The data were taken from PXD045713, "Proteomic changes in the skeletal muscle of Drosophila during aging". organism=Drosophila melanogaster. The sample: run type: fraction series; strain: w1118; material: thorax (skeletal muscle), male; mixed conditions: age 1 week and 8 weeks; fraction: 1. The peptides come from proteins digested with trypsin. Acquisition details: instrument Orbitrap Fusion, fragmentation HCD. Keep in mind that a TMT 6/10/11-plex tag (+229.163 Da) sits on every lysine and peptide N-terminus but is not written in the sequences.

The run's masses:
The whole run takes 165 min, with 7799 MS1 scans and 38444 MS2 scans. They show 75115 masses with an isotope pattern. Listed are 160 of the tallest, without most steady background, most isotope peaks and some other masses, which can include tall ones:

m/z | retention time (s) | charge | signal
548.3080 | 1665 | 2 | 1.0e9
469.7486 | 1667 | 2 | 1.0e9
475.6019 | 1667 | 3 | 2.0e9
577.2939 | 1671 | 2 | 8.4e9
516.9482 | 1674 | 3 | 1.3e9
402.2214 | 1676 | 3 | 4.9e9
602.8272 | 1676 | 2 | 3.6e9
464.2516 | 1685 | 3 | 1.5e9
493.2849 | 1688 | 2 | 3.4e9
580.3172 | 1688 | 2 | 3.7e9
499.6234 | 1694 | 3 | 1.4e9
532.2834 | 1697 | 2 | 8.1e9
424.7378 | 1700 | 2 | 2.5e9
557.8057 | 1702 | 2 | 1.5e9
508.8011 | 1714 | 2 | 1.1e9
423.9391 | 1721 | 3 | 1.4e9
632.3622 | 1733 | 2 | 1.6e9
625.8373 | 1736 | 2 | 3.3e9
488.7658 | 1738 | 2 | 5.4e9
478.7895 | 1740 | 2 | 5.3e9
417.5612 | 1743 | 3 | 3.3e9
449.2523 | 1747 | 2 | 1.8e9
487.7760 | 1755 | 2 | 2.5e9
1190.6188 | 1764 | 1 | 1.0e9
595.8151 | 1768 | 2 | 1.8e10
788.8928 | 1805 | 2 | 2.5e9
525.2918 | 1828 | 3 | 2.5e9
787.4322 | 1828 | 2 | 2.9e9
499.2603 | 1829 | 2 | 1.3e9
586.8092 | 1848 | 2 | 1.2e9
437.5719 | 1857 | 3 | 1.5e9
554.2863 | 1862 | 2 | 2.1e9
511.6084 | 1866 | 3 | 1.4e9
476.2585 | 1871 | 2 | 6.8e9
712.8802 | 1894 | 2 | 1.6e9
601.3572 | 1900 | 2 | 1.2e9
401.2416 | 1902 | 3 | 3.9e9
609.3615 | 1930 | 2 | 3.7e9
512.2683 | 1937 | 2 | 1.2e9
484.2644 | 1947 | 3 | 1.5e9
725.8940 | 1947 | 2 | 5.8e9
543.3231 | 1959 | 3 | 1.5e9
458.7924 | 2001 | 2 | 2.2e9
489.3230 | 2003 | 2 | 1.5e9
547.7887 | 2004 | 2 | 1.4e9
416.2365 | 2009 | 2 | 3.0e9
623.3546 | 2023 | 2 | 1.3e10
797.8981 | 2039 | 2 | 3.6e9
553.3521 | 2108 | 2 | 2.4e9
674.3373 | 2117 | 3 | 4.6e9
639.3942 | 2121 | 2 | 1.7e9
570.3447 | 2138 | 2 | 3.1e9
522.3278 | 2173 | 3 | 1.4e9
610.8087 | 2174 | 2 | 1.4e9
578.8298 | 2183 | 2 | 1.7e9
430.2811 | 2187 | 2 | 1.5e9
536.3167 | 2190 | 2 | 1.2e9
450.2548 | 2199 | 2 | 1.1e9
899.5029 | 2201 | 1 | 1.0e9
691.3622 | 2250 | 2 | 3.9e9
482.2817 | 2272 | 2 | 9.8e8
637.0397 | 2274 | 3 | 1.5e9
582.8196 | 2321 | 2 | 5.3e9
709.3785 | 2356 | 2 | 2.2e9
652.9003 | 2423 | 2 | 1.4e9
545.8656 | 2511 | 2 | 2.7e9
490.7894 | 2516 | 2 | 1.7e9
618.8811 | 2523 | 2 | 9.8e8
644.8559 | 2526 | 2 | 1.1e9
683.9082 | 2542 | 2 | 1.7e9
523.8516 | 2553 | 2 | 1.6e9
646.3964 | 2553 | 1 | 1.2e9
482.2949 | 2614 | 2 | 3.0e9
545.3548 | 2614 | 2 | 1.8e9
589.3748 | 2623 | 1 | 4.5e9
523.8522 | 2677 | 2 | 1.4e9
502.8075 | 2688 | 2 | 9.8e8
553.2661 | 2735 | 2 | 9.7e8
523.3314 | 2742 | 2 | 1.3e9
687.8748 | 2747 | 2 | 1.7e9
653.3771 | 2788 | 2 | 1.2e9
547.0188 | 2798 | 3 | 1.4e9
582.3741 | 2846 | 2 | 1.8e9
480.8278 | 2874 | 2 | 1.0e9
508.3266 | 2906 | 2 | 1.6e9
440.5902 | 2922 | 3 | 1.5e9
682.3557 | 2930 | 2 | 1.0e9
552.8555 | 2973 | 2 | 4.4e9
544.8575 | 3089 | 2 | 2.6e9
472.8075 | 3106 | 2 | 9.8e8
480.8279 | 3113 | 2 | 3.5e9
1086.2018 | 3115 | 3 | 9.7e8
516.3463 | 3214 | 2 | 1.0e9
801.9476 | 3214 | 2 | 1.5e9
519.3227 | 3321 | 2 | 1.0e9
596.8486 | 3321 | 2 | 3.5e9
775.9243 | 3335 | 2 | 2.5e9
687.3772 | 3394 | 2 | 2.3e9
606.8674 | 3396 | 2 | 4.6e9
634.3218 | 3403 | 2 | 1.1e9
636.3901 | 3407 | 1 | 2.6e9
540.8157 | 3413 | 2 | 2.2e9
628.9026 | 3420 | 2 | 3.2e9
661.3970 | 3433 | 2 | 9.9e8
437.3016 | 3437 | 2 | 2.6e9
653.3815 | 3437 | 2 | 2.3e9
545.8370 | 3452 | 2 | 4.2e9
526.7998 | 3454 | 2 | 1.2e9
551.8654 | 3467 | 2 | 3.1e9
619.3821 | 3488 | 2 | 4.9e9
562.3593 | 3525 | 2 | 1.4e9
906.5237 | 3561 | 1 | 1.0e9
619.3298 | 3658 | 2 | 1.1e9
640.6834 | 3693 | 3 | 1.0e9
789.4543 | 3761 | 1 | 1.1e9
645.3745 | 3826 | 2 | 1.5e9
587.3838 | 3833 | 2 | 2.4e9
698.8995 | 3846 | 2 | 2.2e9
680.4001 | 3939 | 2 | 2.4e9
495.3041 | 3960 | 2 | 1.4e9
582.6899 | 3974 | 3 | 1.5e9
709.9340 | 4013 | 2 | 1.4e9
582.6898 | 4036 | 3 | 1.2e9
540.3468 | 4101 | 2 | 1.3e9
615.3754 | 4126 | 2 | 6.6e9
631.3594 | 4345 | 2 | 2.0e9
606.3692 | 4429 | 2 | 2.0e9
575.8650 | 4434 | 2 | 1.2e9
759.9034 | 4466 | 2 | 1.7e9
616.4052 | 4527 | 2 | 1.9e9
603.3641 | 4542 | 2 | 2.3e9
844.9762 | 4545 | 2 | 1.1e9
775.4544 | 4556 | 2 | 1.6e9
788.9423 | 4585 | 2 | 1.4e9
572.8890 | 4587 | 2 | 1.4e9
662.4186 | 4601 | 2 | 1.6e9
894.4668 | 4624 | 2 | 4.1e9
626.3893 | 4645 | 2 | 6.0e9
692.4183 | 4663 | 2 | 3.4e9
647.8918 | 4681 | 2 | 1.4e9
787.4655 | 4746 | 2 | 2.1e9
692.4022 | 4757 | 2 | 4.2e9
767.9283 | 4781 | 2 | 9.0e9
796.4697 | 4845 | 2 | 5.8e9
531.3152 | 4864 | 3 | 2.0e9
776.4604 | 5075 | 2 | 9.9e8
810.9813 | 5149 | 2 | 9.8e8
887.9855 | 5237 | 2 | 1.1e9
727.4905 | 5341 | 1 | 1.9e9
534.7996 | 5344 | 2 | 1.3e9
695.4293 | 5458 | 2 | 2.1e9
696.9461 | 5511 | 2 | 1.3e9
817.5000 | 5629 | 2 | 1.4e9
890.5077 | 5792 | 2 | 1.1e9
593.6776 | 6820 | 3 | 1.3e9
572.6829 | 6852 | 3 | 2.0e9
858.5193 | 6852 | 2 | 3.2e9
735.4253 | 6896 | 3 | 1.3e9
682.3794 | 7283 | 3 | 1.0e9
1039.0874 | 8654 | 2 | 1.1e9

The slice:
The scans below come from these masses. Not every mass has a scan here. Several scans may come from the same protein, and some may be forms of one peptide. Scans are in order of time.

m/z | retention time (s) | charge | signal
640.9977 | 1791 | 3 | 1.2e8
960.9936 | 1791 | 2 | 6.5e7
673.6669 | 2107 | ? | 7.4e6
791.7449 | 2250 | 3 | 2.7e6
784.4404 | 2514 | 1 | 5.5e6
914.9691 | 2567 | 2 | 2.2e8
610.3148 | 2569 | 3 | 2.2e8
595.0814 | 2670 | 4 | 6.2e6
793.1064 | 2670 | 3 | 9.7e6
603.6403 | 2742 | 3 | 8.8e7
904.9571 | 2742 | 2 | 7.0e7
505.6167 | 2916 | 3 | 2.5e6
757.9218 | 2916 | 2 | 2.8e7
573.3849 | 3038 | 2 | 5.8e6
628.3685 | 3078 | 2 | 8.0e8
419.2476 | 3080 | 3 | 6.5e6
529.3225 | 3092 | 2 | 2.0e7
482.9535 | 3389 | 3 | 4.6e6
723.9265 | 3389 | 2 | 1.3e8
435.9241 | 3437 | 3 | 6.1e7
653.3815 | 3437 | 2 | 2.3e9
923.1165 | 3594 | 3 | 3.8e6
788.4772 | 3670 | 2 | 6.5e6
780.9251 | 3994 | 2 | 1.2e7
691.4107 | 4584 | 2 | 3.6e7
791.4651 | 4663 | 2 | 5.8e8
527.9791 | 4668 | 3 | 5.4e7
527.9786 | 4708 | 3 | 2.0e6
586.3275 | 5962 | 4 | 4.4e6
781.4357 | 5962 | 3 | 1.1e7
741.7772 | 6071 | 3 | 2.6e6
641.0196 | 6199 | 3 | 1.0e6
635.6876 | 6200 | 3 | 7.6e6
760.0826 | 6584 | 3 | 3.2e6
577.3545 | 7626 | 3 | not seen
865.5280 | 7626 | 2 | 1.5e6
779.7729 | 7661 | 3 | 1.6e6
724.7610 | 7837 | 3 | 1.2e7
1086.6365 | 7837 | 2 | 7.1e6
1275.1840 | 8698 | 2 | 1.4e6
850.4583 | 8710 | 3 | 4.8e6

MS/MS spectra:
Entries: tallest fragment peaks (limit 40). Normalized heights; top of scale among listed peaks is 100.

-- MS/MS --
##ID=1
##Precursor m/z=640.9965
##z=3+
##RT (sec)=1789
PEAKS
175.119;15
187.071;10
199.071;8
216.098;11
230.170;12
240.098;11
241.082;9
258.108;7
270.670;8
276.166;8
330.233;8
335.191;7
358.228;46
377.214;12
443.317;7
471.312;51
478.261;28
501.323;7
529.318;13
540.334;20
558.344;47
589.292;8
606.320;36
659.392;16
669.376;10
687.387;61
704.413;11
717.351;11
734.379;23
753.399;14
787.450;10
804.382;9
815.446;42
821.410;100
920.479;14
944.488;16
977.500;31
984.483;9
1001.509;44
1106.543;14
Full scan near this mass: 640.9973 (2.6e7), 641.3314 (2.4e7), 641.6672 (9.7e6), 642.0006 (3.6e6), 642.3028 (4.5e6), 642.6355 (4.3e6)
Explained peaks: 175.12 [y1], 276.17 [y2], 377.21 [y3], 478.26 [y4], 606.32 [y5], 734.38 [y6], 821.41 [y7], 920.48 [y8], 977.50 [y9], 1106.54 [y10], 358.23 [b1], 471.31 [b2], 558.34 [b3], 687.39 [b4], 815.45 [b5], 944.49 [b6], 1001.51 [b7], 589.29 [y5-NH3], 717.35 [y6-NH3], 804.38 [y7-NH3], 540.33 [b3-H2O], 669.38 [b4-H2O], 984.48 [b7-NH3], 330.23 [a1], 443.32 [a2], 659.39 [a4], 787.45 [a5], 187.07 [int EG], 216.10 [int SQ], 240.10 [int EQ-H2O], 258.11 [int EQ], 230.17 [cleaved tag]
Best candidate: QLSEQEGVSQQTTTR (high)
Protein: Paramyosin, long form (Prm, P35415)

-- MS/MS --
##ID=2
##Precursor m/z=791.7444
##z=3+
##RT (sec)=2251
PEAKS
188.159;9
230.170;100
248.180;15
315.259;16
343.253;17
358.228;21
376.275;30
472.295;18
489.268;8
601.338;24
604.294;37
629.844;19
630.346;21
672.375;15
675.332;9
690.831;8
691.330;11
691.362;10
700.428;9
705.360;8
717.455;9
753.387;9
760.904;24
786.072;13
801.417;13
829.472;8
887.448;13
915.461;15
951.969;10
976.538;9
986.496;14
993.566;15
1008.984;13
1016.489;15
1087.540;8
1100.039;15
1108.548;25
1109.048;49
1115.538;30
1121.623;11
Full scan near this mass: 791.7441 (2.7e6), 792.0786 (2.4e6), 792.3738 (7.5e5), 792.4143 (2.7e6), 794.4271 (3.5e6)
Explained peaks: 376.28 [y1], 717.46 [y4], 993.57 [y6], 1121.62 [y7], 629.84 [y8^2+], 343.25 [b1], 472.30 [b2], 601.34 [b3], 672.38 [b4], 801.42 [b5], 915.46 [b7], 986.50 [b8], 1115.54 [b9], 690.83 [b11^2+], 700.43 [y4-NH3], 829.47 [y5-NH3], 976.54 [y6-NH3], 315.26 [a1], 1087.54 [a9], 786.07 [parent-NH3^3+], 230.17 [cleaved tag], 630.35 [y8^2+ 13C], 691.33 [b11^2+ 13C]
Best candidate: LEEAEGGAEHQFEANRK (high)
Protein: Paramyosin, long form (Prm, P35415)

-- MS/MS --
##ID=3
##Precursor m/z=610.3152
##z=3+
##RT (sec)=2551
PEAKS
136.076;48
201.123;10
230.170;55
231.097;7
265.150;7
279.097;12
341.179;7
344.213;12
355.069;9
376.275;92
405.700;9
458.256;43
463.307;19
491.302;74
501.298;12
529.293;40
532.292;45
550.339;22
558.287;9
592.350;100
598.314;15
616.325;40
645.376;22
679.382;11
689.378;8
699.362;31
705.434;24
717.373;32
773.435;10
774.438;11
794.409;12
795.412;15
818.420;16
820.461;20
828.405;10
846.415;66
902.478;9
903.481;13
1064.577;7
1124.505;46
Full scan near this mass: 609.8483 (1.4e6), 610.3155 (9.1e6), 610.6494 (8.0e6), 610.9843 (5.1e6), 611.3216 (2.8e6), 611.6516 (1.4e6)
Explained peaks: 376.28 [y1], 491.30 [y2], 592.35 [y3], 705.43 [y4], 820.46 [y5], 344.21 [b1], 458.26 [b2], 529.29 [b3], 616.33 [b4], 717.37 [b5], 846.42 [b6], 1124.51 [b8], 598.31 [b4-H2O], 699.36 [b5-H2O], 828.41 [b6-H2O], 501.30 [a3], 689.38 [a5], 818.42 [a6], 231.10 [int TE], 279.10 [int YD], 136.08 [Imm-Y], 230.17 [cleaved tag]
Best candidate: NNASTEYDLTDK (high)
Protein: Large ribosomal subunit protein uL3 (RpL3, O16797)

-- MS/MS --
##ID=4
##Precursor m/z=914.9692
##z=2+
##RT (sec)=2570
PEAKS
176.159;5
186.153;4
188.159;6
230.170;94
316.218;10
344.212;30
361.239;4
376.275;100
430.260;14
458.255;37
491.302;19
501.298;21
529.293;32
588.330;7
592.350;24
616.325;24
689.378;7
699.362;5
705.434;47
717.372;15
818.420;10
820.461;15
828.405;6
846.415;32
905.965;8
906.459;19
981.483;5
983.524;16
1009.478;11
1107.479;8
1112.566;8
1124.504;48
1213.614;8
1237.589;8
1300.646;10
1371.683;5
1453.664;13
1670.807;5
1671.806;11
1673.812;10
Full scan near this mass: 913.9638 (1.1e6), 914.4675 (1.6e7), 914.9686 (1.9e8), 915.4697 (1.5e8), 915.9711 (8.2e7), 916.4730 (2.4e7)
The same neutral mass as scan 3, in a different charge state and at about the same time. Shared peaks include scan 3's b5, b6, b8, y1, y2, y3, y4 and y5.
Explained peaks: 376.28 [y1], 491.30 [y2], 592.35 [y3], 705.43 [y4], 820.46 [y5], 983.52 [y6], 1112.57 [y7], 1213.61 [y8], 1300.65 [y9], 1371.68 [y10], 344.21 [b1], 458.26 [b2], 529.29 [b3], 616.33 [b4], 717.37 [b5], 846.42 [b6], 1009.48 [b7], 1124.50 [b8], 1237.59 [b9], 1453.66 [b11], 699.36 [b5-H2O], 828.41 [b6-H2O], 1107.48 [b8-NH3], 316.22 [a1], 430.26 [a2], 501.30 [a3], 588.33 [a4], 689.38 [a5], 818.42 [a6], 981.48 [a7], 905.97 [parent-H2O^2+], 906.46 [parent-NH3^2+], 230.17 [cleaved tag]
Best candidate: NNASTEYDLTDK (high)
Protein: Large ribosomal subunit protein uL3 (RpL3, O16797)

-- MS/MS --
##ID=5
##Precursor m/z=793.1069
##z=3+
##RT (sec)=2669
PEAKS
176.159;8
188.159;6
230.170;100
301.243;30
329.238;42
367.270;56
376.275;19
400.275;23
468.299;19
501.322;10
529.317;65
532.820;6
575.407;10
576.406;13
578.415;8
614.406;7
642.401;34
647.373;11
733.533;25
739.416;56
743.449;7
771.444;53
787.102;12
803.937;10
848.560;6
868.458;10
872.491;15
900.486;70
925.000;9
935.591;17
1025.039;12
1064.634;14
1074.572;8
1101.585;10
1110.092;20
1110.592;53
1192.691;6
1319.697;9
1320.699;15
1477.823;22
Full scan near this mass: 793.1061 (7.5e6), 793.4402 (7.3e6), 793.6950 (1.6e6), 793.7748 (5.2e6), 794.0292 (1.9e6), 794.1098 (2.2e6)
Explained peaks: 376.28 [y1], 733.53 [y2], 367.27 [y2^2+], 848.56 [y3], 935.59 [y4], 468.30 [y4^2+], 1064.63 [y5], 532.82 [y5^2+], 1192.69 [y6], 647.37 [y7^2+], 1477.82 [y9], 739.42 [y9^2+], 803.94 [y10^2+], 868.46 [y11^2+], 925.00 [y12^2+], 1025.04 [y14^2+], 329.24 [b1], 400.28 [b2], 529.32 [b3], 642.40 [b4], 771.44 [b5], 900.49 [b6], 301.24 [a1], 501.32 [a3], 614.41 [a4], 743.45 [a5], 872.49 [a6], 787.10 [parent-H2O^3+], 230.17 [cleaved tag]
Best candidate: VAEIEEPSTQESDKK (high)
Protein: Zinc finger protein indra (indra, Q8IRH5)

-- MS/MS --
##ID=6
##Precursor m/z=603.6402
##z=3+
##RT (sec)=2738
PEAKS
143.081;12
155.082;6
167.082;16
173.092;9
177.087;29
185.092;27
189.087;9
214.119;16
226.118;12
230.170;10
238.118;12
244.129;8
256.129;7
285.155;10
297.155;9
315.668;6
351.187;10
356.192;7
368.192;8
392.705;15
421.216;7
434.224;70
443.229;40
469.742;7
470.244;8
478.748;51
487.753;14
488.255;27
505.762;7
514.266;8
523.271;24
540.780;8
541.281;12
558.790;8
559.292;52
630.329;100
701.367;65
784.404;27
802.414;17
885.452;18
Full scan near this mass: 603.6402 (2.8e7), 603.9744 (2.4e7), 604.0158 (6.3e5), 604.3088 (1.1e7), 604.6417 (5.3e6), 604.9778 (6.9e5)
Explained peaks: 177.09 [y2], 488.26 [b2], 559.29 [b3], 630.33 [b4], 701.37 [b5], 802.41 [b6], 470.24 [b2-H2O], 541.28 [b3-H2O], 784.40 [b6-H2O], 885.45 [b7-H2O], 143.08 [int AA], 155.08 [int AT-H2O], 173.09 [int AT], 189.09 [int TS], 214.12 [int AAA], 226.12 [int AAT-H2O], 244.13 [int AAT], 285.16 [int AAAA], 230.17 [cleaved tag]
Best candidate: EEAAATTAAAAAATTTSA (fairly high)
Protein: Large ribosomal subunit protein uL3 (RpL3, O16797)

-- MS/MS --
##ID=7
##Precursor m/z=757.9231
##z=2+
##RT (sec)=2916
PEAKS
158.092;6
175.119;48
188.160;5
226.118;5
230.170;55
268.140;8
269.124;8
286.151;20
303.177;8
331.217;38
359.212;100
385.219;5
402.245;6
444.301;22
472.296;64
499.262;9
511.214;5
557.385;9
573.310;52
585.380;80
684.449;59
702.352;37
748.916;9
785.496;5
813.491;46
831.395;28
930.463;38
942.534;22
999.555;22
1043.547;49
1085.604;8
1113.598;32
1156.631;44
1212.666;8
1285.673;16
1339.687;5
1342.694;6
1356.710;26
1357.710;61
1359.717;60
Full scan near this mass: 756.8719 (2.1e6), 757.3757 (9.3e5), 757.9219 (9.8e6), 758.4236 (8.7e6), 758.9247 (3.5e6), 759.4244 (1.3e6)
Explained peaks: 175.12 [y1], 303.18 [y2], 402.25 [y3], 573.31 [y5], 702.35 [y6], 831.40 [y7], 930.46 [y8], 1043.55 [y9], 1156.63 [y10], 359.21 [b1], 472.30 [b2], 585.38 [b3], 684.45 [b4], 813.49 [b5], 942.53 [b6], 999.56 [b7], 1113.60 [b8], 1212.67 [b9], 158.09 [y1-NH3], 286.15 [y2-NH3], 385.22 [y3-NH3], 499.26 [y4-NH3], 331.22 [a1], 444.30 [a2], 557.39 [a3], 785.50 [a5], 1085.60 [a8], 748.92 [parent-H2O^2+], 230.17 [cleaved tag]
Best candidate: EILVEEGNVQR (high)
Protein: Serine/threonine-protein phosphatase 4 catalytic subunit (Pp4-19C, O76932)

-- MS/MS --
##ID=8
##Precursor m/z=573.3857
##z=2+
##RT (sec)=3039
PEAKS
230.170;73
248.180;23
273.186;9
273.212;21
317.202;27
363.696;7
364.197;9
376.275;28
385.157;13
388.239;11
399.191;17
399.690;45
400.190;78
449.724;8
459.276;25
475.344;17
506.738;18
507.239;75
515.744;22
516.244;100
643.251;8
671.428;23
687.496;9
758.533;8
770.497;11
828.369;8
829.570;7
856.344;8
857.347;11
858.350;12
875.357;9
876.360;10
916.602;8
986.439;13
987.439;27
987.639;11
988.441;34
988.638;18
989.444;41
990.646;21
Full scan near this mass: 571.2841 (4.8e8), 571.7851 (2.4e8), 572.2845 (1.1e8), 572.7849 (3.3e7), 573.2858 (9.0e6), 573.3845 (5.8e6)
Explained peaks: 376.28 [y1], 475.34 [y2], 687.50 [y4], 758.53 [y5], 829.57 [y6], 317.20 [b1], 388.24 [b2], 459.28 [b3], 671.43 [b5], 770.50 [b6], 230.17 [cleaved tag]
Best candidate: SAAIVVK (fairly high)
Protein: Tyrosine-protein phosphatase Lar (Lar, P16621)

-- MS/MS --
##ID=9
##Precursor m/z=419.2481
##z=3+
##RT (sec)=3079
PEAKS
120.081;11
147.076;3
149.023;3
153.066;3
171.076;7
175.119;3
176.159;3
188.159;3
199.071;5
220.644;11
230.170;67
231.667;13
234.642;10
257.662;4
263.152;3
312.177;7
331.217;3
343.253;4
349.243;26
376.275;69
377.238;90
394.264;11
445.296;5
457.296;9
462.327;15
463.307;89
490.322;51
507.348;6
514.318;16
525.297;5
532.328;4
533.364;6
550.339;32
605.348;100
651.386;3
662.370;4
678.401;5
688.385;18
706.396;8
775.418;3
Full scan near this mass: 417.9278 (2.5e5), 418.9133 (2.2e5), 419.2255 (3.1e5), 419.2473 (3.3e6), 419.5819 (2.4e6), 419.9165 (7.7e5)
Explained peaks: 376.28 [y1], 463.31 [y2], 550.34 [y3], 651.39 [y4], 377.24 [b1], 490.32 [b2], 605.35 [b3], 706.40 [b4], 445.30 [y2-H2O], 532.33 [y3-H2O], 688.39 [b4-H2O], 775.42 [b5-H2O], 349.24 [a1], 462.33 [a2], 678.40 [a4], 120.08 [Imm-F], 230.17 [cleaved tag]
Best candidate: FIDTSSK (high)
Protein: Large ribosomal subunit protein uL3 (RpL3, O16797)

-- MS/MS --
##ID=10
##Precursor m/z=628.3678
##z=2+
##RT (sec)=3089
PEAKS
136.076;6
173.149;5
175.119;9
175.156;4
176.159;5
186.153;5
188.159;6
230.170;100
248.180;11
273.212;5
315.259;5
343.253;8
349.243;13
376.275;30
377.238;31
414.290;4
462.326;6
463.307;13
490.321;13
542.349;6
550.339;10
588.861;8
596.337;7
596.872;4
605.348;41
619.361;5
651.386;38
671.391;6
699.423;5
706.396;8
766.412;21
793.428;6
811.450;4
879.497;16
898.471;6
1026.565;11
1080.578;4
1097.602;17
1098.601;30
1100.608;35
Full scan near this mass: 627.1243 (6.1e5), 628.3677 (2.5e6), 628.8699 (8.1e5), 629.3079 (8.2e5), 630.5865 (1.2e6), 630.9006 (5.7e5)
Same neutral mass as scan 9, in a different charge state and at about the same time. Shared peaks include scan 9's b1, b2, b3, b4, y1, y2, y3 and y4.
Explained peaks: 376.28 [y1], 463.31 [y2], 550.34 [y3], 651.39 [y4], 766.41 [y5], 879.50 [y6], 377.24 [b1], 490.32 [b2], 605.35 [b3], 706.40 [b4], 793.43 [b5], 349.24 [a1], 462.33 [a2], 619.36 [parent-H2O^2+], 230.17 [cleaved tag]
Best candidate: FIDTSSK (high)
Protein: Large ribosomal subunit protein uL3 (RpL3, O16797)

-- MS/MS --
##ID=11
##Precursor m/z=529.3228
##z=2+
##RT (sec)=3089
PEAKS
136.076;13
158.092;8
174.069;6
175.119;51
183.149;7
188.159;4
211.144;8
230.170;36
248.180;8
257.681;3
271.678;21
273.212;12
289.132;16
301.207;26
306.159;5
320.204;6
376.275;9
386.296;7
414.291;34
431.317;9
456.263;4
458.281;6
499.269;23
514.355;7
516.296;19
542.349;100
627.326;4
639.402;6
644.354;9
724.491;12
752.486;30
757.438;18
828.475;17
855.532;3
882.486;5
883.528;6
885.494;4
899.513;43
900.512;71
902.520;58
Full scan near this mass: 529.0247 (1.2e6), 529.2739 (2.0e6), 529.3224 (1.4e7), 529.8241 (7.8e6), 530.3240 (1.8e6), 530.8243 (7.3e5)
Explained peaks: 175.12 [y1], 306.16 [y2], 516.30 [y4], 644.35 [y5], 757.44 [y6], 301.21 [b1], 414.29 [b2], 542.35 [b3], 639.40 [b4], 752.49 [b5], 883.53 [b6], 158.09 [y1-NH3], 289.13 [y2-NH3], 499.27 [y4-NH3], 627.33 [y5-NH3], 273.21 [a1], 386.30 [a2], 514.36 [a3], 724.49 [a5], 855.53 [a6], 183.15 [int PL-CO], 211.14 [int PL], 230.17 [cleaved tag]
Best candidate: AIQPLMR (high)
Protein: Cullin-associated NEDD8-dissociated protein 1 (Cand1, Q9VKY2)

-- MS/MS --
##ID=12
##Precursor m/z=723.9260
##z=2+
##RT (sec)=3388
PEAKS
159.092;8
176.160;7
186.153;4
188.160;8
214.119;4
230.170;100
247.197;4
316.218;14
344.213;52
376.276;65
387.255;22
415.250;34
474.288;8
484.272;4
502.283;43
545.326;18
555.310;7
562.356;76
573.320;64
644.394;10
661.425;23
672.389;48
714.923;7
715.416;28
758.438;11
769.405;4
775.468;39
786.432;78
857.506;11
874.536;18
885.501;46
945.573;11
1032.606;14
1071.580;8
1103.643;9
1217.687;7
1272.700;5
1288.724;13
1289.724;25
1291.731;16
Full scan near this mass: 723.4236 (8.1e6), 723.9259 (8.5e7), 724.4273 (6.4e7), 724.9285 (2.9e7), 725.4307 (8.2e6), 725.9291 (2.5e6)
Explained peaks: 376.28 [y1], 562.36 [y2], 661.43 [y3], 775.47 [y4], 874.54 [y5], 945.57 [y6], 1032.61 [y7], 1103.64 [y8], 344.21 [b1], 415.25 [b2], 502.28 [b3], 573.32 [b4], 672.39 [b5], 786.43 [b6], 885.50 [b7], 1071.58 [b8], 545.33 [y2-NH3], 644.39 [y3-NH3], 758.44 [y4-NH3], 857.51 [y5-NH3], 484.27 [b3-H2O], 555.31 [b4-H2O], 769.41 [b6-NH3], 316.22 [a1], 387.26 [a2], 474.29 [a3], 714.92 [parent-H2O^2+], 715.42 [parent-NH3^2+], 214.12 [int VN], 159.09 [Imm-W], 230.17 [cleaved tag]
Best candidate: NASAVNVWK (high)
Protein: Anamorsin homolog (CIAPIN1, Q9V3Y2)

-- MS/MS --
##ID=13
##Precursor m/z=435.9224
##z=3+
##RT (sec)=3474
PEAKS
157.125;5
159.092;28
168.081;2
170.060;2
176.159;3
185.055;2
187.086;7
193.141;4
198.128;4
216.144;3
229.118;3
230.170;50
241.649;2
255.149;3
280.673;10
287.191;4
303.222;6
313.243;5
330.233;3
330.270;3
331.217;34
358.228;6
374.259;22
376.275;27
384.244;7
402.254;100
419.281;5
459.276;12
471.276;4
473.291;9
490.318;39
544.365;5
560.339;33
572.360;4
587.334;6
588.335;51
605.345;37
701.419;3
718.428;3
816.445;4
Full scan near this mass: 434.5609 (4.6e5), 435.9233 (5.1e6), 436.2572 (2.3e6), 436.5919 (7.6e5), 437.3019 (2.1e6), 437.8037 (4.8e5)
Explained peaks: 376.28 [y1], 490.32 [y2], 605.35 [y3], 718.43 [y4], 331.22 [b1], 402.25 [b2], 588.34 [b3], 701.42 [b4], 816.45 [b5], 473.29 [y2-NH3], 587.33 [y3-H2O], 384.24 [b2-H2O], 303.22 [a1], 374.26 [a2], 560.34 [a3], 229.12 [int LD], 159.09 [Imm-W], 230.17 [cleaved tag]
Best candidate: TAWLDNK (high)
Protein: Peptidyl-prolyl cis-trans isomerase (Cyp1, P25007)

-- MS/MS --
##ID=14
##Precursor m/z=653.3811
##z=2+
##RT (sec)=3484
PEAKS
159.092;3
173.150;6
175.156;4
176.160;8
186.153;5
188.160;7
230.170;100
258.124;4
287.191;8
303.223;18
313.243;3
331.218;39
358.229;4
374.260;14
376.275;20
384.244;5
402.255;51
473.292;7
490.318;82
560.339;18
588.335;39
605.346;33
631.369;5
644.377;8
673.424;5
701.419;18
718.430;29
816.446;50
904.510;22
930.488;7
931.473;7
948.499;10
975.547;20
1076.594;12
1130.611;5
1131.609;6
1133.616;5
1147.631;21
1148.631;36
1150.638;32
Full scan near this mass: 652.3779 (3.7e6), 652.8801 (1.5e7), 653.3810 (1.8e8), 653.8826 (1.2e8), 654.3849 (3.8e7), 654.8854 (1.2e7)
Same neutral mass as scan 13, in a different charge state and at about the same time. Shared peaks include scan 13's b2, b3, b4, b5, y1, y2, y3 and y4.
Explained peaks: 376.28 [y1], 490.32 [y2], 605.35 [y3], 718.43 [y4], 904.51 [y5], 975.55 [y6], 331.22 [b1], 402.26 [b2], 588.34 [b3], 701.42 [b4], 816.45 [b5], 930.49 [b6], 473.29 [y2-NH3], 384.24 [b2-H2O], 303.22 [a1], 374.26 [a2], 560.34 [a3], 673.42 [a4], 644.38 [parent-H2O^2+], 258.12 [int AW], 159.09 [Imm-W], 230.17 [cleaved tag]
Best candidate: TAWLDNK (high)
Protein: Peptidyl-prolyl cis-trans isomerase (Cyp1, P25007)

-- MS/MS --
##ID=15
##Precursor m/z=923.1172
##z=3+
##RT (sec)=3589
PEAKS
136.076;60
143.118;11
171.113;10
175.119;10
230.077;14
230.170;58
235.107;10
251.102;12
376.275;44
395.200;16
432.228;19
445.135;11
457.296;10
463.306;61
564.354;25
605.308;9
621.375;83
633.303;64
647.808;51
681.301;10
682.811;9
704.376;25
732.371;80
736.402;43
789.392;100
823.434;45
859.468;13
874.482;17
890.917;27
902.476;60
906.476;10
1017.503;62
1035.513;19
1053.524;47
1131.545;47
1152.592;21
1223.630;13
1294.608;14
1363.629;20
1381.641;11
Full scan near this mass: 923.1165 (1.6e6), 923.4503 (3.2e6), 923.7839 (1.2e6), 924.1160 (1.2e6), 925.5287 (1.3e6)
Explained peaks: 376.28 [y1], 463.31 [y2], 564.35 [y3], 621.38 [y4], 736.40 [y5], 823.43 [y6], 1053.52 [y8], 1152.59 [y9], 1223.63 [y10], 432.23 [b2], 633.30 [b4], 732.37 [b5], 789.39 [b6], 902.48 [b7], 1017.50 [b8], 1131.55 [b9], 1294.61 [b10], 1381.64 [b11], 906.48 [y7-H2O], 1035.51 [y8-H2O], 1363.63 [b11-H2O], 605.31 [a4], 704.38 [a5], 874.48 [a7], 143.12 [int GI-CO], 171.11 [int GI], 230.08 [int DN], 235.11 [int YA], 251.10 [int YS], 136.08 [Imm-Y], 230.17 [cleaved tag]
Best candidate: SDSNVGIDNYSYAVETSDGTSK (high)
Protein: RE62456p (Cpr65Ax2, Q8SYH3)

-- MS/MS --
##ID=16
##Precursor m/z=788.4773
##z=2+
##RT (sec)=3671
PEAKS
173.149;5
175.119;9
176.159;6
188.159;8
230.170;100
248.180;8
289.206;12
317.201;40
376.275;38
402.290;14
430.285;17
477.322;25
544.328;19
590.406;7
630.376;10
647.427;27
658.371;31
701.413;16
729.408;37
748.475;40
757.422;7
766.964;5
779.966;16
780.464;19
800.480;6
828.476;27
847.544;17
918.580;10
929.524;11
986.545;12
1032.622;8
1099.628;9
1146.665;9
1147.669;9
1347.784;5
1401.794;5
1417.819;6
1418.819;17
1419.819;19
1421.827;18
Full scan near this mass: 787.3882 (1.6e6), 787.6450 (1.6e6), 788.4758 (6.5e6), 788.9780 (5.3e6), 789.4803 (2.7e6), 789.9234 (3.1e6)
Explained peaks: 376.28 [y1], 477.32 [y2], 590.41 [y3], 647.43 [y4], 748.48 [y5], 847.54 [y6], 918.58 [y7], 1032.62 [y8], 1146.67 [y9], 630.38 [y10^2+], 317.20 [b1], 430.29 [b2], 544.33 [b3], 658.37 [b4], 729.41 [b5], 828.48 [b6], 929.52 [b7], 986.55 [b8], 1099.63 [b9], 289.21 [a1], 402.29 [a2], 701.41 [a5], 800.48 [a6], 779.97 [parent-NH3^2+], 230.17 [cleaved tag], 780.46 [parent-NH3^2+ 13C], 1147.67 [y9 13C]
Best candidate: SINNAVTGLTK (high)
Protein: NMDA receptor 2, isoform C (Nmdar2, Q9W581)

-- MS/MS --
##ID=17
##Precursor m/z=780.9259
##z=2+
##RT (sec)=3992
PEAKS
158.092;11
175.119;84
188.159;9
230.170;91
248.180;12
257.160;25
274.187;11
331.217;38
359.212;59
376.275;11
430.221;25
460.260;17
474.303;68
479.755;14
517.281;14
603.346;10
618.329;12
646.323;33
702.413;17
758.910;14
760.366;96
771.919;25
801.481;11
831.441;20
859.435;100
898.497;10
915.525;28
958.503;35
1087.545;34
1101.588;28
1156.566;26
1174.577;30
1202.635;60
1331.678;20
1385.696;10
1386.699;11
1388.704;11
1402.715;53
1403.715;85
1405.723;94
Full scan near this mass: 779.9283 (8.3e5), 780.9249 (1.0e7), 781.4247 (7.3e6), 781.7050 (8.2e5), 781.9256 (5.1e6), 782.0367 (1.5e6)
Explained peaks: 175.12 [y1], 274.19 [y2], 474.30 [y4], 603.35 [y5], 702.41 [y6], 801.48 [y7], 915.53 [y8], 1101.59 [y10], 1202.64 [y11], 359.21 [b1], 460.26 [b2], 517.28 [b3], 646.32 [b4], 760.37 [b5], 859.44 [b6], 958.50 [b7], 1087.55 [b8], 1174.58 [b9], 158.09 [y1-NH3], 257.16 [y2-NH3], 898.50 [y8-NH3], 1156.57 [b9-H2O], 331.22 [a1], 618.33 [a4], 831.44 [a6], 771.92 [parent-H2O^2+], 230.17 [cleaved tag]
Best candidate: ETGENVVESIVR (high)
Protein: Staphylococcal nuclease domain-containing protein 1 (Tudor-SN, Q9W0S7)

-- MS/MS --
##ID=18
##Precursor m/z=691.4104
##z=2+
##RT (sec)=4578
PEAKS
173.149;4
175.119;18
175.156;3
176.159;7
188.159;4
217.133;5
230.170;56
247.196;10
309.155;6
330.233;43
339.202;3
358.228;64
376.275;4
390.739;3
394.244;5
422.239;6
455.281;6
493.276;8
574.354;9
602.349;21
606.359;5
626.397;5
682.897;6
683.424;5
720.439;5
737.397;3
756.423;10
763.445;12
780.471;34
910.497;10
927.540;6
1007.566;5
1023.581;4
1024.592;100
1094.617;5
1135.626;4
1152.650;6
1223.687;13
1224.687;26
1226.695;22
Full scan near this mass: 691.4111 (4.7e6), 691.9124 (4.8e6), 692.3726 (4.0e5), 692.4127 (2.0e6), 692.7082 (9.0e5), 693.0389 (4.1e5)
Explained peaks: 175.12 [y1], 626.40 [y6], 683.42 [y7], 780.47 [y8], 390.74 [y8^2+], 927.54 [y9], 1024.59 [y10], 358.23 [b1], 455.28 [b2], 602.35 [b3], 756.42 [b5], 910.50 [b7], 1023.58 [b8], 1094.62 [b9], 763.45 [y8-NH3], 1007.57 [y10-NH3], 330.23 [a1], 574.35 [a3], 682.90 [parent-NH3^2+], 309.16 [int PGPG], 339.20 [int PGLA], 422.24 [int PGPGL], 493.28 [int PGPGLA], 230.17 [cleaved tag]
Best candidate: QPFPGPGLAIR (high)
Protein: GMP synthase (glutamine-hydrolyzing) (bur, Q8WSN4)

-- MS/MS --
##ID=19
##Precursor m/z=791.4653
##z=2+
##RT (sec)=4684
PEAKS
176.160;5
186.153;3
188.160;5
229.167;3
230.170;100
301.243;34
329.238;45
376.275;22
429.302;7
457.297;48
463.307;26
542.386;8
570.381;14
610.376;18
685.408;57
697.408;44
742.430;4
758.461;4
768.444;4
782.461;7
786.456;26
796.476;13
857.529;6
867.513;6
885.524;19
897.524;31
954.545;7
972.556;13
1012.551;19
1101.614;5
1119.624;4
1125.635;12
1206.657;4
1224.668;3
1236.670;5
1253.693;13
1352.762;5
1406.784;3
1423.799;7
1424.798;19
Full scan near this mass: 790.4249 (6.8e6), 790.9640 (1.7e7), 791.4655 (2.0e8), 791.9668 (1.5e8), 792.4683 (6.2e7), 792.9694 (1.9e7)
Explained peaks: 376.28 [y1], 463.31 [y2], 610.38 [y3], 697.41 [y4], 796.48 [y5], 897.52 [y6], 1012.55 [y7], 1125.64 [y8], 1253.69 [y9], 329.24 [b1], 457.30 [b2], 570.38 [b3], 685.41 [b4], 786.46 [b5], 885.52 [b6], 972.56 [b7], 1119.62 [b8], 1206.66 [b9], 1236.67 [y9-NH3], 768.44 [b5-H2O], 867.51 [b6-H2O], 954.55 [b7-H2O], 1101.61 [b8-H2O], 301.24 [a1], 429.30 [a2], 542.39 [a3], 758.46 [a5], 857.53 [a6], 782.46 [parent-H2O^2+], 230.17 [cleaved tag]
Best candidate: VQLDTVSFSK (high)
Protein: Paramyosin, long form (Prm, P35415)

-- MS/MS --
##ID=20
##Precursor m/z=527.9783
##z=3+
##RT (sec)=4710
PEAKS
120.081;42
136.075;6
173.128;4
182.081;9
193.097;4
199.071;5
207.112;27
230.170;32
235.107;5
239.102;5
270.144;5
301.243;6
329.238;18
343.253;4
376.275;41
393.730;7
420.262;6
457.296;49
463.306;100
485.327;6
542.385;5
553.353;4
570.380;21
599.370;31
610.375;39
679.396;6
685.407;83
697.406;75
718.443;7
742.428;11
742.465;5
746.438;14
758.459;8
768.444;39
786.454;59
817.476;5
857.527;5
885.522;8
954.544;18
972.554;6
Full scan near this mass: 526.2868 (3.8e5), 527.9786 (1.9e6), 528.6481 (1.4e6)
Same neutral mass as scan 19, in a different charge state and at about the same time. Shared peaks include scan 19's b4, b5, b6, b7, y1, y2, y3 and y4.
Explained peaks: 376.28 [y1], 463.31 [y2], 610.38 [y3], 697.41 [y4], 329.24 [b1], 457.30 [b2], 570.38 [b3], 685.41 [b4], 786.45 [b5], 885.52 [b6], 972.55 [b7], 679.40 [y4-H2O], 553.35 [b3-NH3], 768.44 [b5-H2O], 954.54 [b7-H2O], 301.24 [a1], 542.39 [a3], 758.46 [a5], 857.53 [a6], 207.11 [int SF-CO], 235.11 [int SF], 120.08 [Imm-F], 230.17 [cleaved tag]
Best candidate: VQLDTVSFSK (high)
Protein: Paramyosin, long form (Prm, P35415)

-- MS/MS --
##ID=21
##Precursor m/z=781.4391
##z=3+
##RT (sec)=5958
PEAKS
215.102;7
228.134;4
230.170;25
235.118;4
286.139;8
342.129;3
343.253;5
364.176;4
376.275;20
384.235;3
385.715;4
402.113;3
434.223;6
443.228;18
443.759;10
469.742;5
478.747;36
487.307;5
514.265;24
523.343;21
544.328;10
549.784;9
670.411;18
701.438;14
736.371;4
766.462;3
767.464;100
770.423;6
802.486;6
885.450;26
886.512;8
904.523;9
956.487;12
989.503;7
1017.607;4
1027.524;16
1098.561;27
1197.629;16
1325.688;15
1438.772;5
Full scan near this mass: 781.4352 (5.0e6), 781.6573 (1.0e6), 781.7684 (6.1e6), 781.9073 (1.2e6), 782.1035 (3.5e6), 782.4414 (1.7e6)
Explained peaks: 376.28 [y1], 523.34 [y2], 670.41 [y3], 767.46 [y4], 384.24 [y4^2+], 904.52 [y5], 1017.61 [y6], 343.25 [b1], 487.31 [b3], 544.33 [b4], 770.42 [b6], 885.45 [b7], 956.49 [b8], 1027.52 [b9], 1098.56 [b10], 1197.63 [b11], 1325.69 [b12], 1438.77 [b13], 228.13 [int VQ], 235.12 [int HP], 342.13 [int PED], 230.17 [cleaved tag]
Best candidate: LGSGPEDAAAVQIHPFFK (fairly high)
Protein: Ribosomal protein S6 kinase (S6k, P91656)

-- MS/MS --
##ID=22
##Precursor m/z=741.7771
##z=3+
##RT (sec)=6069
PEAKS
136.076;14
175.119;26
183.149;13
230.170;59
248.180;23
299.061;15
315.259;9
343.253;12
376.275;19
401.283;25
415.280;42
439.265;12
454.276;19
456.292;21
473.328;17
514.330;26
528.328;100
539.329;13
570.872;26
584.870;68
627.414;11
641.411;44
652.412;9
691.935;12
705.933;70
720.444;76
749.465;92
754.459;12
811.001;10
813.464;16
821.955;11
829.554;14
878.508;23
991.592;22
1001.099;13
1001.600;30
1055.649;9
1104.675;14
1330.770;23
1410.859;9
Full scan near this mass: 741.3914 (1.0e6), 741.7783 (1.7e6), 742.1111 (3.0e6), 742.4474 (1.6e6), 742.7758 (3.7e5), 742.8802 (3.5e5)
Explained peaks: 175.12 [y1], 456.29 [y4], 813.46 [y7], 343.25 [b1], 829.55 [b3], 415.28 [b3^2+], 1055.65 [b5], 528.33 [b5^2+], 584.87 [b6^2+], 641.41 [b7^2+], 1410.86 [b8], 705.93 [b8^2+], 754.46 [b9^2+], 811.00 [b10^2+], 439.27 [y4-NH3], 539.33 [y5-CH4SO], 652.41 [y6-CH4SO], 749.47 [y7-CH4SO], 878.51 [y8-CH4SO], 991.59 [y9-CH4SO], 1104.68 [y10-CH4SO], 1330.77 [y12-CH4SO], 315.26 [a1], 720.44 [parent-CH4SO^3+], 230.17 [cleaved tag]
Best candidate: LKEPELLEPLM[+15.9949]PAIR (high)
Protein: Coatomer subunit beta (betaCOP, P45437)

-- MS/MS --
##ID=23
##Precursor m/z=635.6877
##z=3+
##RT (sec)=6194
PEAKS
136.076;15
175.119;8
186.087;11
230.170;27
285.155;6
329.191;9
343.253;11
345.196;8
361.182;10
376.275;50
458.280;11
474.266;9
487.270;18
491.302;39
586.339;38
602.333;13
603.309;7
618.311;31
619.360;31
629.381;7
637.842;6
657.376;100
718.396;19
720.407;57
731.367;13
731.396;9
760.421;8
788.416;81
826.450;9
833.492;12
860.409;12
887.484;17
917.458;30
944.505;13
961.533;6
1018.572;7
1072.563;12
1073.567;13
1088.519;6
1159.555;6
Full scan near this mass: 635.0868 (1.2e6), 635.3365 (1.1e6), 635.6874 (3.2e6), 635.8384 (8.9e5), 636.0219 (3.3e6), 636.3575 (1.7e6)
Explained peaks: 376.28 [y1], 491.30 [y2], 619.36 [y3], 720.41 [y4], 833.49 [y5], 1018.57 [y7], 345.20 [b1], 458.28 [b2], 586.34 [b3], 657.38 [b4], 788.42 [b5], 887.48 [b6], 944.51 [b7], 1072.56 [b8], 602.33 [y3-NH3], 629.38 [a4], 760.42 [a5], 186.09 [int GQ], 285.16 [int VGQ], 230.17 [cleaved tag], 1073.57 [b8 13C]
Best candidate: DLQAMVGQLTQDK (high)
Protein: RE72291p (GM130, Q8IGK8)

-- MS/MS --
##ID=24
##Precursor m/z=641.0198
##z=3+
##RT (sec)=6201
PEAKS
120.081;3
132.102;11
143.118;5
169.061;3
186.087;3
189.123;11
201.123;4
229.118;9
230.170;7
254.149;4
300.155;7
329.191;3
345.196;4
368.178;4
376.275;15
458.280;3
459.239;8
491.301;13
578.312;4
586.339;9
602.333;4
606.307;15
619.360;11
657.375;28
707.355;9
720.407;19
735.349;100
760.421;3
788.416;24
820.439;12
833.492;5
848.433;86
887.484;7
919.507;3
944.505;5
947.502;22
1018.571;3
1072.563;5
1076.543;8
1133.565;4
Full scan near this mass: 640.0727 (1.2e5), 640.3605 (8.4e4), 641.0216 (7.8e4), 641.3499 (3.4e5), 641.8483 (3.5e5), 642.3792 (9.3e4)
Relative to scan 23, this peptide measures about 16.00 Da heavier. Shared peaks include that scan's b3, b4, y1, y2, y3, y4, y5 and y7.
Explained peaks: 376.28 [y1], 491.30 [y2], 619.36 [y3], 720.41 [y4], 833.49 [y5], 1018.57 [y7], 345.20 [b1], 458.28 [b2], 586.34 [b3], 657.38 [b4], 602.33 [y3-NH3], 230.17 [cleaved tag]
Best candidate: DLQAM[+15.9949]VGQLTQDK (high)
Protein: RE72291p (GM130, Q8IGK8)

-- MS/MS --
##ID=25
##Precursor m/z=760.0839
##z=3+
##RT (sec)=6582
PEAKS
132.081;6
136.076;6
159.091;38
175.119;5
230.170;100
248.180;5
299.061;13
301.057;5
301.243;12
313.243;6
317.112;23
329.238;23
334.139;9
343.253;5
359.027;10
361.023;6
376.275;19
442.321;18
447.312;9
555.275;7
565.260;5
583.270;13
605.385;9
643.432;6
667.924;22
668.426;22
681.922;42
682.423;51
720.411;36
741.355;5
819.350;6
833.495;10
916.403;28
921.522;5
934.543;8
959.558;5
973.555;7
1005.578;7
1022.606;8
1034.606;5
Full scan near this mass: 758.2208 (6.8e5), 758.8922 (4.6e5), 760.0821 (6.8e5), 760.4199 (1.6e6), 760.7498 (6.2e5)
Explained peaks: 334.14 [y2], 819.35 [y7], 916.40 [y8], 329.24 [b1], 442.32 [b2], 605.39 [b3], 720.41 [b4], 833.50 [b5], 934.54 [b6], 1005.58 [b7], 681.92 [b8^2+], 301.24 [a1], 583.27 [int PPGTTE], 643.43 [int LTAK], 136.08 [Imm-Y], 159.09 [Imm-W], 230.17 [cleaved tag], 682.42 [b8^2+ 13C]
Best candidate: VLYDLTAKPPGTTEWE (high)
Protein: GMP synthase (glutamine-hydrolyzing) (bur, Q8WSN4)

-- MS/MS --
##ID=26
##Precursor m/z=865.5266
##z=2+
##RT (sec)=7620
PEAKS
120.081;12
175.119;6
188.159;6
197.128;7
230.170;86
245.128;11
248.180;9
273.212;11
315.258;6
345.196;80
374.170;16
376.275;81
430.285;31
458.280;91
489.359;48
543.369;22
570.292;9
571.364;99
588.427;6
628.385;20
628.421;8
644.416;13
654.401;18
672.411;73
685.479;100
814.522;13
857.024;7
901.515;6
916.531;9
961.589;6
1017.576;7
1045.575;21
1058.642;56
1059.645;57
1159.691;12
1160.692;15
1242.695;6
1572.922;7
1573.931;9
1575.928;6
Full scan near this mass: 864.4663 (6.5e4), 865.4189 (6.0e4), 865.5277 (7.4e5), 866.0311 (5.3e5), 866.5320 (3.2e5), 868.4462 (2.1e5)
Explained peaks: 376.28 [y1], 489.36 [y2], 588.43 [y3], 685.48 [y4], 814.52 [y5], 961.59 [y6], 1058.64 [y7], 1159.69 [y8], 345.20 [b1], 458.28 [b2], 571.36 [b3], 672.41 [b4], 916.53 [b6], 1045.58 [b7], 654.40 [b4-H2O], 430.29 [a2], 543.37 [a3], 644.42 [a4], 1017.58 [a7], 197.13 [int PV], 245.13 [int PF], 374.17 [int PFE], 570.29 [int PFEPV], 120.08 [Imm-F], 230.17 [cleaved tag], 1059.65 [y7 13C], 1160.69 [y8 13C]
Best candidate: DLLTPFEPVLK (high)
Protein: IP17403p (Tmep, A1A714)

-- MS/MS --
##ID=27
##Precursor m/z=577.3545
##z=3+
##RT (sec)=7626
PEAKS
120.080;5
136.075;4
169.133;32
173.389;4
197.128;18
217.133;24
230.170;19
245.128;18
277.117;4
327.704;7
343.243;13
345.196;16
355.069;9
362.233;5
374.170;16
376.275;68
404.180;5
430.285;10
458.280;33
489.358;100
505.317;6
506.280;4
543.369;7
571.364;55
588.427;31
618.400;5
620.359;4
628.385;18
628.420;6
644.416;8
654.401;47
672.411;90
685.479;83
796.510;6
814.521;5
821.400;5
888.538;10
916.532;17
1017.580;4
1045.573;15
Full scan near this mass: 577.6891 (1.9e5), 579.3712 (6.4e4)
Same neutral mass as scan 26, in a different charge state and at about the same time. The peaks in common include scan 26's b4, b6, b7, y1, y2, y3, y4 and y5.
Explained peaks: 376.28 [y1], 489.36 [y2], 588.43 [y3], 685.48 [y4], 343.24 [y4^2+], 814.52 [y5], 345.20 [b1], 458.28 [b2], 571.36 [b3], 672.41 [b4], 916.53 [b6], 1045.57 [b7], 796.51 [y5-H2O], 654.40 [b4-H2O], 430.29 [a2], 543.37 [a3], 644.42 [a4], 888.54 [a6], 1017.58 [a7], 169.13 [int PV-CO], 197.13 [int PV], 217.13 [int PF-CO], 245.13 [int PF], 277.12 [int FE], 374.17 [int PFE], 120.08 [Imm-F], 230.17 [cleaved tag]
Best candidate: DLLTPFEPVLK (high)
Protein: IP17403p (Tmep, A1A714)

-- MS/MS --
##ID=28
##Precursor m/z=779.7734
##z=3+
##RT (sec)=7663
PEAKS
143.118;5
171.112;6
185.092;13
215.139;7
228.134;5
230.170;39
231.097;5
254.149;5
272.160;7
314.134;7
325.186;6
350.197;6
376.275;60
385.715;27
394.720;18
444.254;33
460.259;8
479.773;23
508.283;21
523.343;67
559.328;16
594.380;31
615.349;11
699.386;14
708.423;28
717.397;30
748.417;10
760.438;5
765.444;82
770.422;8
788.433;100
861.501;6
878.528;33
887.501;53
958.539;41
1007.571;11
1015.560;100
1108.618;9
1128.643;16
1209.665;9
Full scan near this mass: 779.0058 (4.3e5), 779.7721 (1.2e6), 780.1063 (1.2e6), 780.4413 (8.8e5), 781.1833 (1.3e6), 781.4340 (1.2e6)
Explained peaks: 376.28 [y1], 523.34 [y2], 594.38 [y3], 708.42 [y4], 765.44 [y5], 878.53 [y6], 1007.57 [y7], 1108.62 [y8], 1209.67 [y9], 460.26 [b2], 559.33 [b3], 717.40 [b5], 788.43 [b6], 887.50 [b7], 958.54 [b8], 1015.56 [b9], 1128.64 [b10], 748.42 [y5-NH3], 699.39 [b5-H2O], 770.42 [b6-H2O], 760.44 [a6], 143.12 [int AV-CO], 171.11 [int AV], 215.14 [int IT], 228.13 [int VAG], 231.10 [int TE], 254.15 [int TAV-H2O], 272.16 [int TAV], 230.17 [cleaved tag]
Best candidate: ETVGTAVAGITTELGNAFK (high)
Protein: Uncharacterized protein (Dmel\CG14837, Q8IQ88)

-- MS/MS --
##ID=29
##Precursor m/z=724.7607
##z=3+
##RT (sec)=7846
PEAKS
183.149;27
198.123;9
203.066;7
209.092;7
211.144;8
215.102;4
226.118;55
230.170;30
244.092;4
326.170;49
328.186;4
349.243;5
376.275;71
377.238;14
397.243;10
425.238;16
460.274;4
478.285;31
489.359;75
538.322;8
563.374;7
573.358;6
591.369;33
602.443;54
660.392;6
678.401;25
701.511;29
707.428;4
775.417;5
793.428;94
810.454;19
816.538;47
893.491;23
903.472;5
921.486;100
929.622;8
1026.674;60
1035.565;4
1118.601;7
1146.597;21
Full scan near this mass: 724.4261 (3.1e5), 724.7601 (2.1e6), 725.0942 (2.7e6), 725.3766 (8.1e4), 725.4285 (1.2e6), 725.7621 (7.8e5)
Explained peaks: 376.28 [y1], 489.36 [y2], 602.44 [y3], 701.51 [y4], 816.54 [y5], 929.62 [y6], 1026.67 [y7], 377.24 [b1], 478.29 [b2], 591.37 [b3], 678.40 [b4], 793.43 [b5], 921.49 [b6], 1146.60 [b8], 460.27 [b2-H2O], 573.36 [b3-H2O], 660.39 [b4-H2O], 775.42 [b5-H2O], 903.47 [b6-H2O], 349.24 [a1], 563.37 [a3], 893.49 [a6], 1118.60 [a8], 183.15 [int PI-CO], 198.12 [int QP-CO], 203.07 [int SD], 211.14 [int PI], 215.10 [int DV], 226.12 [int QP], 244.09 [int DQ], 326.17 [int PID], 328.19 [int IDV], 425.24 [int PIDV], 538.32 [int PIDVL], 230.17 [cleaved tag]
Best candidate: FTISDQPQPIDVLLK (high)
Protein: Cullin-associated NEDD8-dissociated protein 1 (Cand1, Q9VKY2)

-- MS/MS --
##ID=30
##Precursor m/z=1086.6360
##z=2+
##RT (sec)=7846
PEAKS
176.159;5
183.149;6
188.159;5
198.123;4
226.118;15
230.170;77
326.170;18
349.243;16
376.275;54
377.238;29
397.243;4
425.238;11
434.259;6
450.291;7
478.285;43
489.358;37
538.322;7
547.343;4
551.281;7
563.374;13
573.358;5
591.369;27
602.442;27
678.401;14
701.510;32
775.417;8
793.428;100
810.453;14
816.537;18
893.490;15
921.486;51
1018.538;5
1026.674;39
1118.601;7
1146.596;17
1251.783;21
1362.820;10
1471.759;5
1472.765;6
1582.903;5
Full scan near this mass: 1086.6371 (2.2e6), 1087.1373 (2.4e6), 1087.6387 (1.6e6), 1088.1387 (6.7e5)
The same neutral mass as scan 29, in a different charge state and at about the same time. Recurring here: that scan's b6, b8, y1, y2, y3, y4, y5 and y7.
Explained peaks: 376.28 [y1], 489.36 [y2], 602.44 [y3], 701.51 [y4], 816.54 [y5], 1026.67 [y7], 1251.78 [y9], 377.24 [b1], 478.29 [b2], 591.37 [b3], 678.40 [b4], 793.43 [b5], 921.49 [b6], 1018.54 [b7], 1146.60 [b8], 1471.76 [b11], 1362.82 [y10-NH3], 573.36 [b3-H2O], 775.42 [b5-H2O], 349.24 [a1], 450.29 [a2], 563.37 [a3], 893.49 [a6], 1118.60 [a8], 198.12 [int QP-CO], 226.12 [int QP], 326.17 [int PID], 425.24 [int PIDV], 538.32 [int PIDVL], 551.28 [int PQPID], 230.17 [cleaved tag], 1472.77 [b11 13C]
Best candidate: FTISDQPQPIDVLLK (high)
Protein: Cullin-associated NEDD8-dissociated protein 1 (Cand1, Q9VKY2)

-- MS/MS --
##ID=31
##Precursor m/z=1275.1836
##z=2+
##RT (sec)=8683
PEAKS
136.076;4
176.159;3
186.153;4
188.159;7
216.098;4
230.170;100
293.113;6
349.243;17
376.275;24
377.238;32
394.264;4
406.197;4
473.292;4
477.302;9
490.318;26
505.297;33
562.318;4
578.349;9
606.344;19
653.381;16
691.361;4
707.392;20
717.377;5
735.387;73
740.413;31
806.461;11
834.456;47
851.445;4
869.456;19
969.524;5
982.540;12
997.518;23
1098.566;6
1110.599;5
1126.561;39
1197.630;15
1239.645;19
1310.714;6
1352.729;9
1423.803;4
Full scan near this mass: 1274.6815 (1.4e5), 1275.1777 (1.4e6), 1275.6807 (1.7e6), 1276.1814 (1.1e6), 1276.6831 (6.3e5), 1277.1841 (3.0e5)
Explained peaks: 376.28 [y1], 490.32 [y2], 653.38 [y3], 740.41 [y4], 869.46 [y5], 982.54 [y6], 1110.60 [y7], 1197.63 [y8], 1310.71 [y9], 1423.80 [y10], 377.24 [b1], 505.30 [b2], 606.34 [b3], 735.39 [b4], 834.46 [b5], 997.52 [b6], 1126.56 [b7], 1239.65 [b8], 1352.73 [b9], 473.29 [y2-NH3], 851.45 [y5-H2O], 717.38 [b4-H2O], 349.24 [a1], 477.30 [a2], 578.35 [a3], 707.39 [a4], 806.46 [a5], 969.52 [a6], 1098.57 [a7], 216.10 [int SQ], 293.11 [int YE], 406.20 [int YEL], 136.08 [Imm-Y], 230.17 [cleaved tag]
Best candidate: FQTEVYELLSQIESYNK (high)
Protein: Paramyosin, long form (Prm, P35415)

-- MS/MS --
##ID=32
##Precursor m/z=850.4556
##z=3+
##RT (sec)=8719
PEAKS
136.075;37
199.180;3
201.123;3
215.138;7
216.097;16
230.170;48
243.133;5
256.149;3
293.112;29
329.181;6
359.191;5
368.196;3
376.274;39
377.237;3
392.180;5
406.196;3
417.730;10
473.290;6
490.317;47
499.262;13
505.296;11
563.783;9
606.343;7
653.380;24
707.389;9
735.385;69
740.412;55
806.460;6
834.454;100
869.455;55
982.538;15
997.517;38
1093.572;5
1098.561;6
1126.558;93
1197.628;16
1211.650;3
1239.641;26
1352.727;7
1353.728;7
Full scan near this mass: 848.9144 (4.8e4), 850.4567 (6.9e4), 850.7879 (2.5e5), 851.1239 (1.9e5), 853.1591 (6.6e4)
The same neutral mass as scan 31, at another charge. Recurring here: scan 31's b9, y1, y2, y3, y4, y5, y6 and y8.
Explained peaks: 376.27 [y1], 490.32 [y2], 653.38 [y3], 740.41 [y4], 869.46 [y5], 982.54 [y6], 1197.63 [y8], 377.24 [b1], 505.30 [b2], 606.34 [b3], 735.39 [b4], 834.45 [b5], 997.52 [b6], 1126.56 [b7], 1239.64 [b8], 1352.73 [b9], 473.29 [y2-NH3], 1093.57 [y7-NH3], 707.39 [a4], 806.46 [a5], 1098.56 [a7], 1211.65 [a8], 201.12 [int LS], 215.14 [int EL-CO], 216.10 [int SQ], 243.13 [int EL], 293.11 [int YE], 329.18 [int LSQ], 392.18 [int EVY], 406.20 [int YEL], 136.08 [Imm-Y], 230.17 [cleaved tag], 1353.73 [b9 13C]
Best candidate: FQTEVYELLSQIESYNK (high)
Protein: Paramyosin, long form (Prm, P35415)

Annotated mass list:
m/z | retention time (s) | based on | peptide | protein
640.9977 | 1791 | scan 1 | QLSEQEGVSQQTTTR | Prm
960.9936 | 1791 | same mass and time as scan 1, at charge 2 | QLSEQEGVSQQTTTR | Prm
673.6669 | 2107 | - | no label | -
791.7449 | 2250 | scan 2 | LEEAEGGAEHQFEANRK | Prm
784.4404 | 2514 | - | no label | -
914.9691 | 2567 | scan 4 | NNASTEYDLTDK | RpL3
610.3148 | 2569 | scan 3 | NNASTEYDLTDK | RpL3
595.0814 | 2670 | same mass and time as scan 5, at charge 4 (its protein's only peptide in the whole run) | VAEIEEPSTQESDKK | indra (rests on one peptide)
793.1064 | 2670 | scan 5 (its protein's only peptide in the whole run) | VAEIEEPSTQESDKK | indra (rests on one peptide)
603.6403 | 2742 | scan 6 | EEAAATTAAAAAATTTSA | RpL3
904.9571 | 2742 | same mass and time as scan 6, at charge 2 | EEAAATTAAAAAATTTSA | RpL3
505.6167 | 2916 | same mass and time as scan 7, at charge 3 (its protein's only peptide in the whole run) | EILVEEGNVQR | Pp4-19C (rests on one peptide)
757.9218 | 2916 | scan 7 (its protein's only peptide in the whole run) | EILVEEGNVQR | Pp4-19C (rests on one peptide)
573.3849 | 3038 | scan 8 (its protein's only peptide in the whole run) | SAAIVVK | Lar (rests on one peptide)
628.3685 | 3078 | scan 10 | FIDTSSK | RpL3
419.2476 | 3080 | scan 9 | FIDTSSK | RpL3
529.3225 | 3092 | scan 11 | AIQPLMR | Cand1
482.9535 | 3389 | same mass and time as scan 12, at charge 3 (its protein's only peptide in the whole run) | NASAVNVWK | CIAPIN1 (rests on one peptide)
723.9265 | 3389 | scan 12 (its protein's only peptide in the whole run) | NASAVNVWK | CIAPIN1 (rests on one peptide)
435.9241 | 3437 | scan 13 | TAWLDNK | Cyp1
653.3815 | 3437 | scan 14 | TAWLDNK | Cyp1
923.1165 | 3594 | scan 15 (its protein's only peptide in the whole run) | SDSNVGIDNYSYAVETSDGTSK | Cpr65Ax2 (rests on one peptide)
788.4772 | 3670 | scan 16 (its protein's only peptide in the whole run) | SINNAVTGLTK | Nmdar2 (rests on one peptide)
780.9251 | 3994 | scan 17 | ETGENVVESIVR | Tudor-SN
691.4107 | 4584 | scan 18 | QPFPGPGLAIR | bur
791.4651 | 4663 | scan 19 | VQLDTVSFSK | Prm
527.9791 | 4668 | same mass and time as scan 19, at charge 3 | VQLDTVSFSK | Prm
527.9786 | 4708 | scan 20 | VQLDTVSFSK | Prm
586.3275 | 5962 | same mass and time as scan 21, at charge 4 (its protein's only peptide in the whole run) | LGSGPEDAAAVQIHPFFK | S6k (rests on one peptide)
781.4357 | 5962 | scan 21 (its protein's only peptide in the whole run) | LGSGPEDAAAVQIHPFFK | S6k (rests on one peptide)
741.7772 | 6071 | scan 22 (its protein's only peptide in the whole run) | LKEPELLEPLM[+15.9949]PAIR | betaCOP (rests on one peptide)
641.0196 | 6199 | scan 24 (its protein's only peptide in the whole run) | DLQAM[+15.9949]VGQLTQDK | GM130 (rests on one peptide)
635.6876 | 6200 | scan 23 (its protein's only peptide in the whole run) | DLQAMVGQLTQDK | GM130 (rests on one peptide)
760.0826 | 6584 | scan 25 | VLYDLTAKPPGTTEWE | bur
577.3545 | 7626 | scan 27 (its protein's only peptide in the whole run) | DLLTPFEPVLK | Tmep (rests on one peptide)
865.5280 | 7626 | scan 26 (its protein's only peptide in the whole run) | DLLTPFEPVLK | Tmep (rests on one peptide)
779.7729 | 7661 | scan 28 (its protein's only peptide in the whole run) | ETVGTAVAGITTELGNAFK | Uncharacterized protein (Q8IQ88) (rests on one peptide)
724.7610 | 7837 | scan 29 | FTISDQPQPIDVLLK | Cand1
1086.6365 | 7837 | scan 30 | FTISDQPQPIDVLLK | Cand1
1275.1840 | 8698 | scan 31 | FQTEVYELLSQIESYNK | Prm
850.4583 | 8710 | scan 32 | FQTEVYELLSQIESYNK | Prm

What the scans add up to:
- Scans 1, 2, 19, 20, 31 and 32: 4 peptides of Paramyosin, long form (Prm, P35415). These scans cover residues 79-95, 153-169, 225-234 and 811-825 of its 879 residues.
- Scans 3, 4, 6, 9 and 10: 3 peptides of Large ribosomal subunit protein uL3 (RpL3, O16797). These scans cover residues 301-312, 367-373 and 399-416 of its 416 residues.
- Scans 11, 29 and 30: 2 peptides of Cullin-associated NEDD8-dissociated protein 1 (Cand1, Q9VKY2). These scans cover residues 434-440 and 1007-1021 of its 1248 residues.
- Scans 18 and 25: 2 peptides of GMP synthase (glutamine-hydrolyzing) (bur, Q8WSN4). These scans cover residues 425-435 and 705-720 of its 720 residues.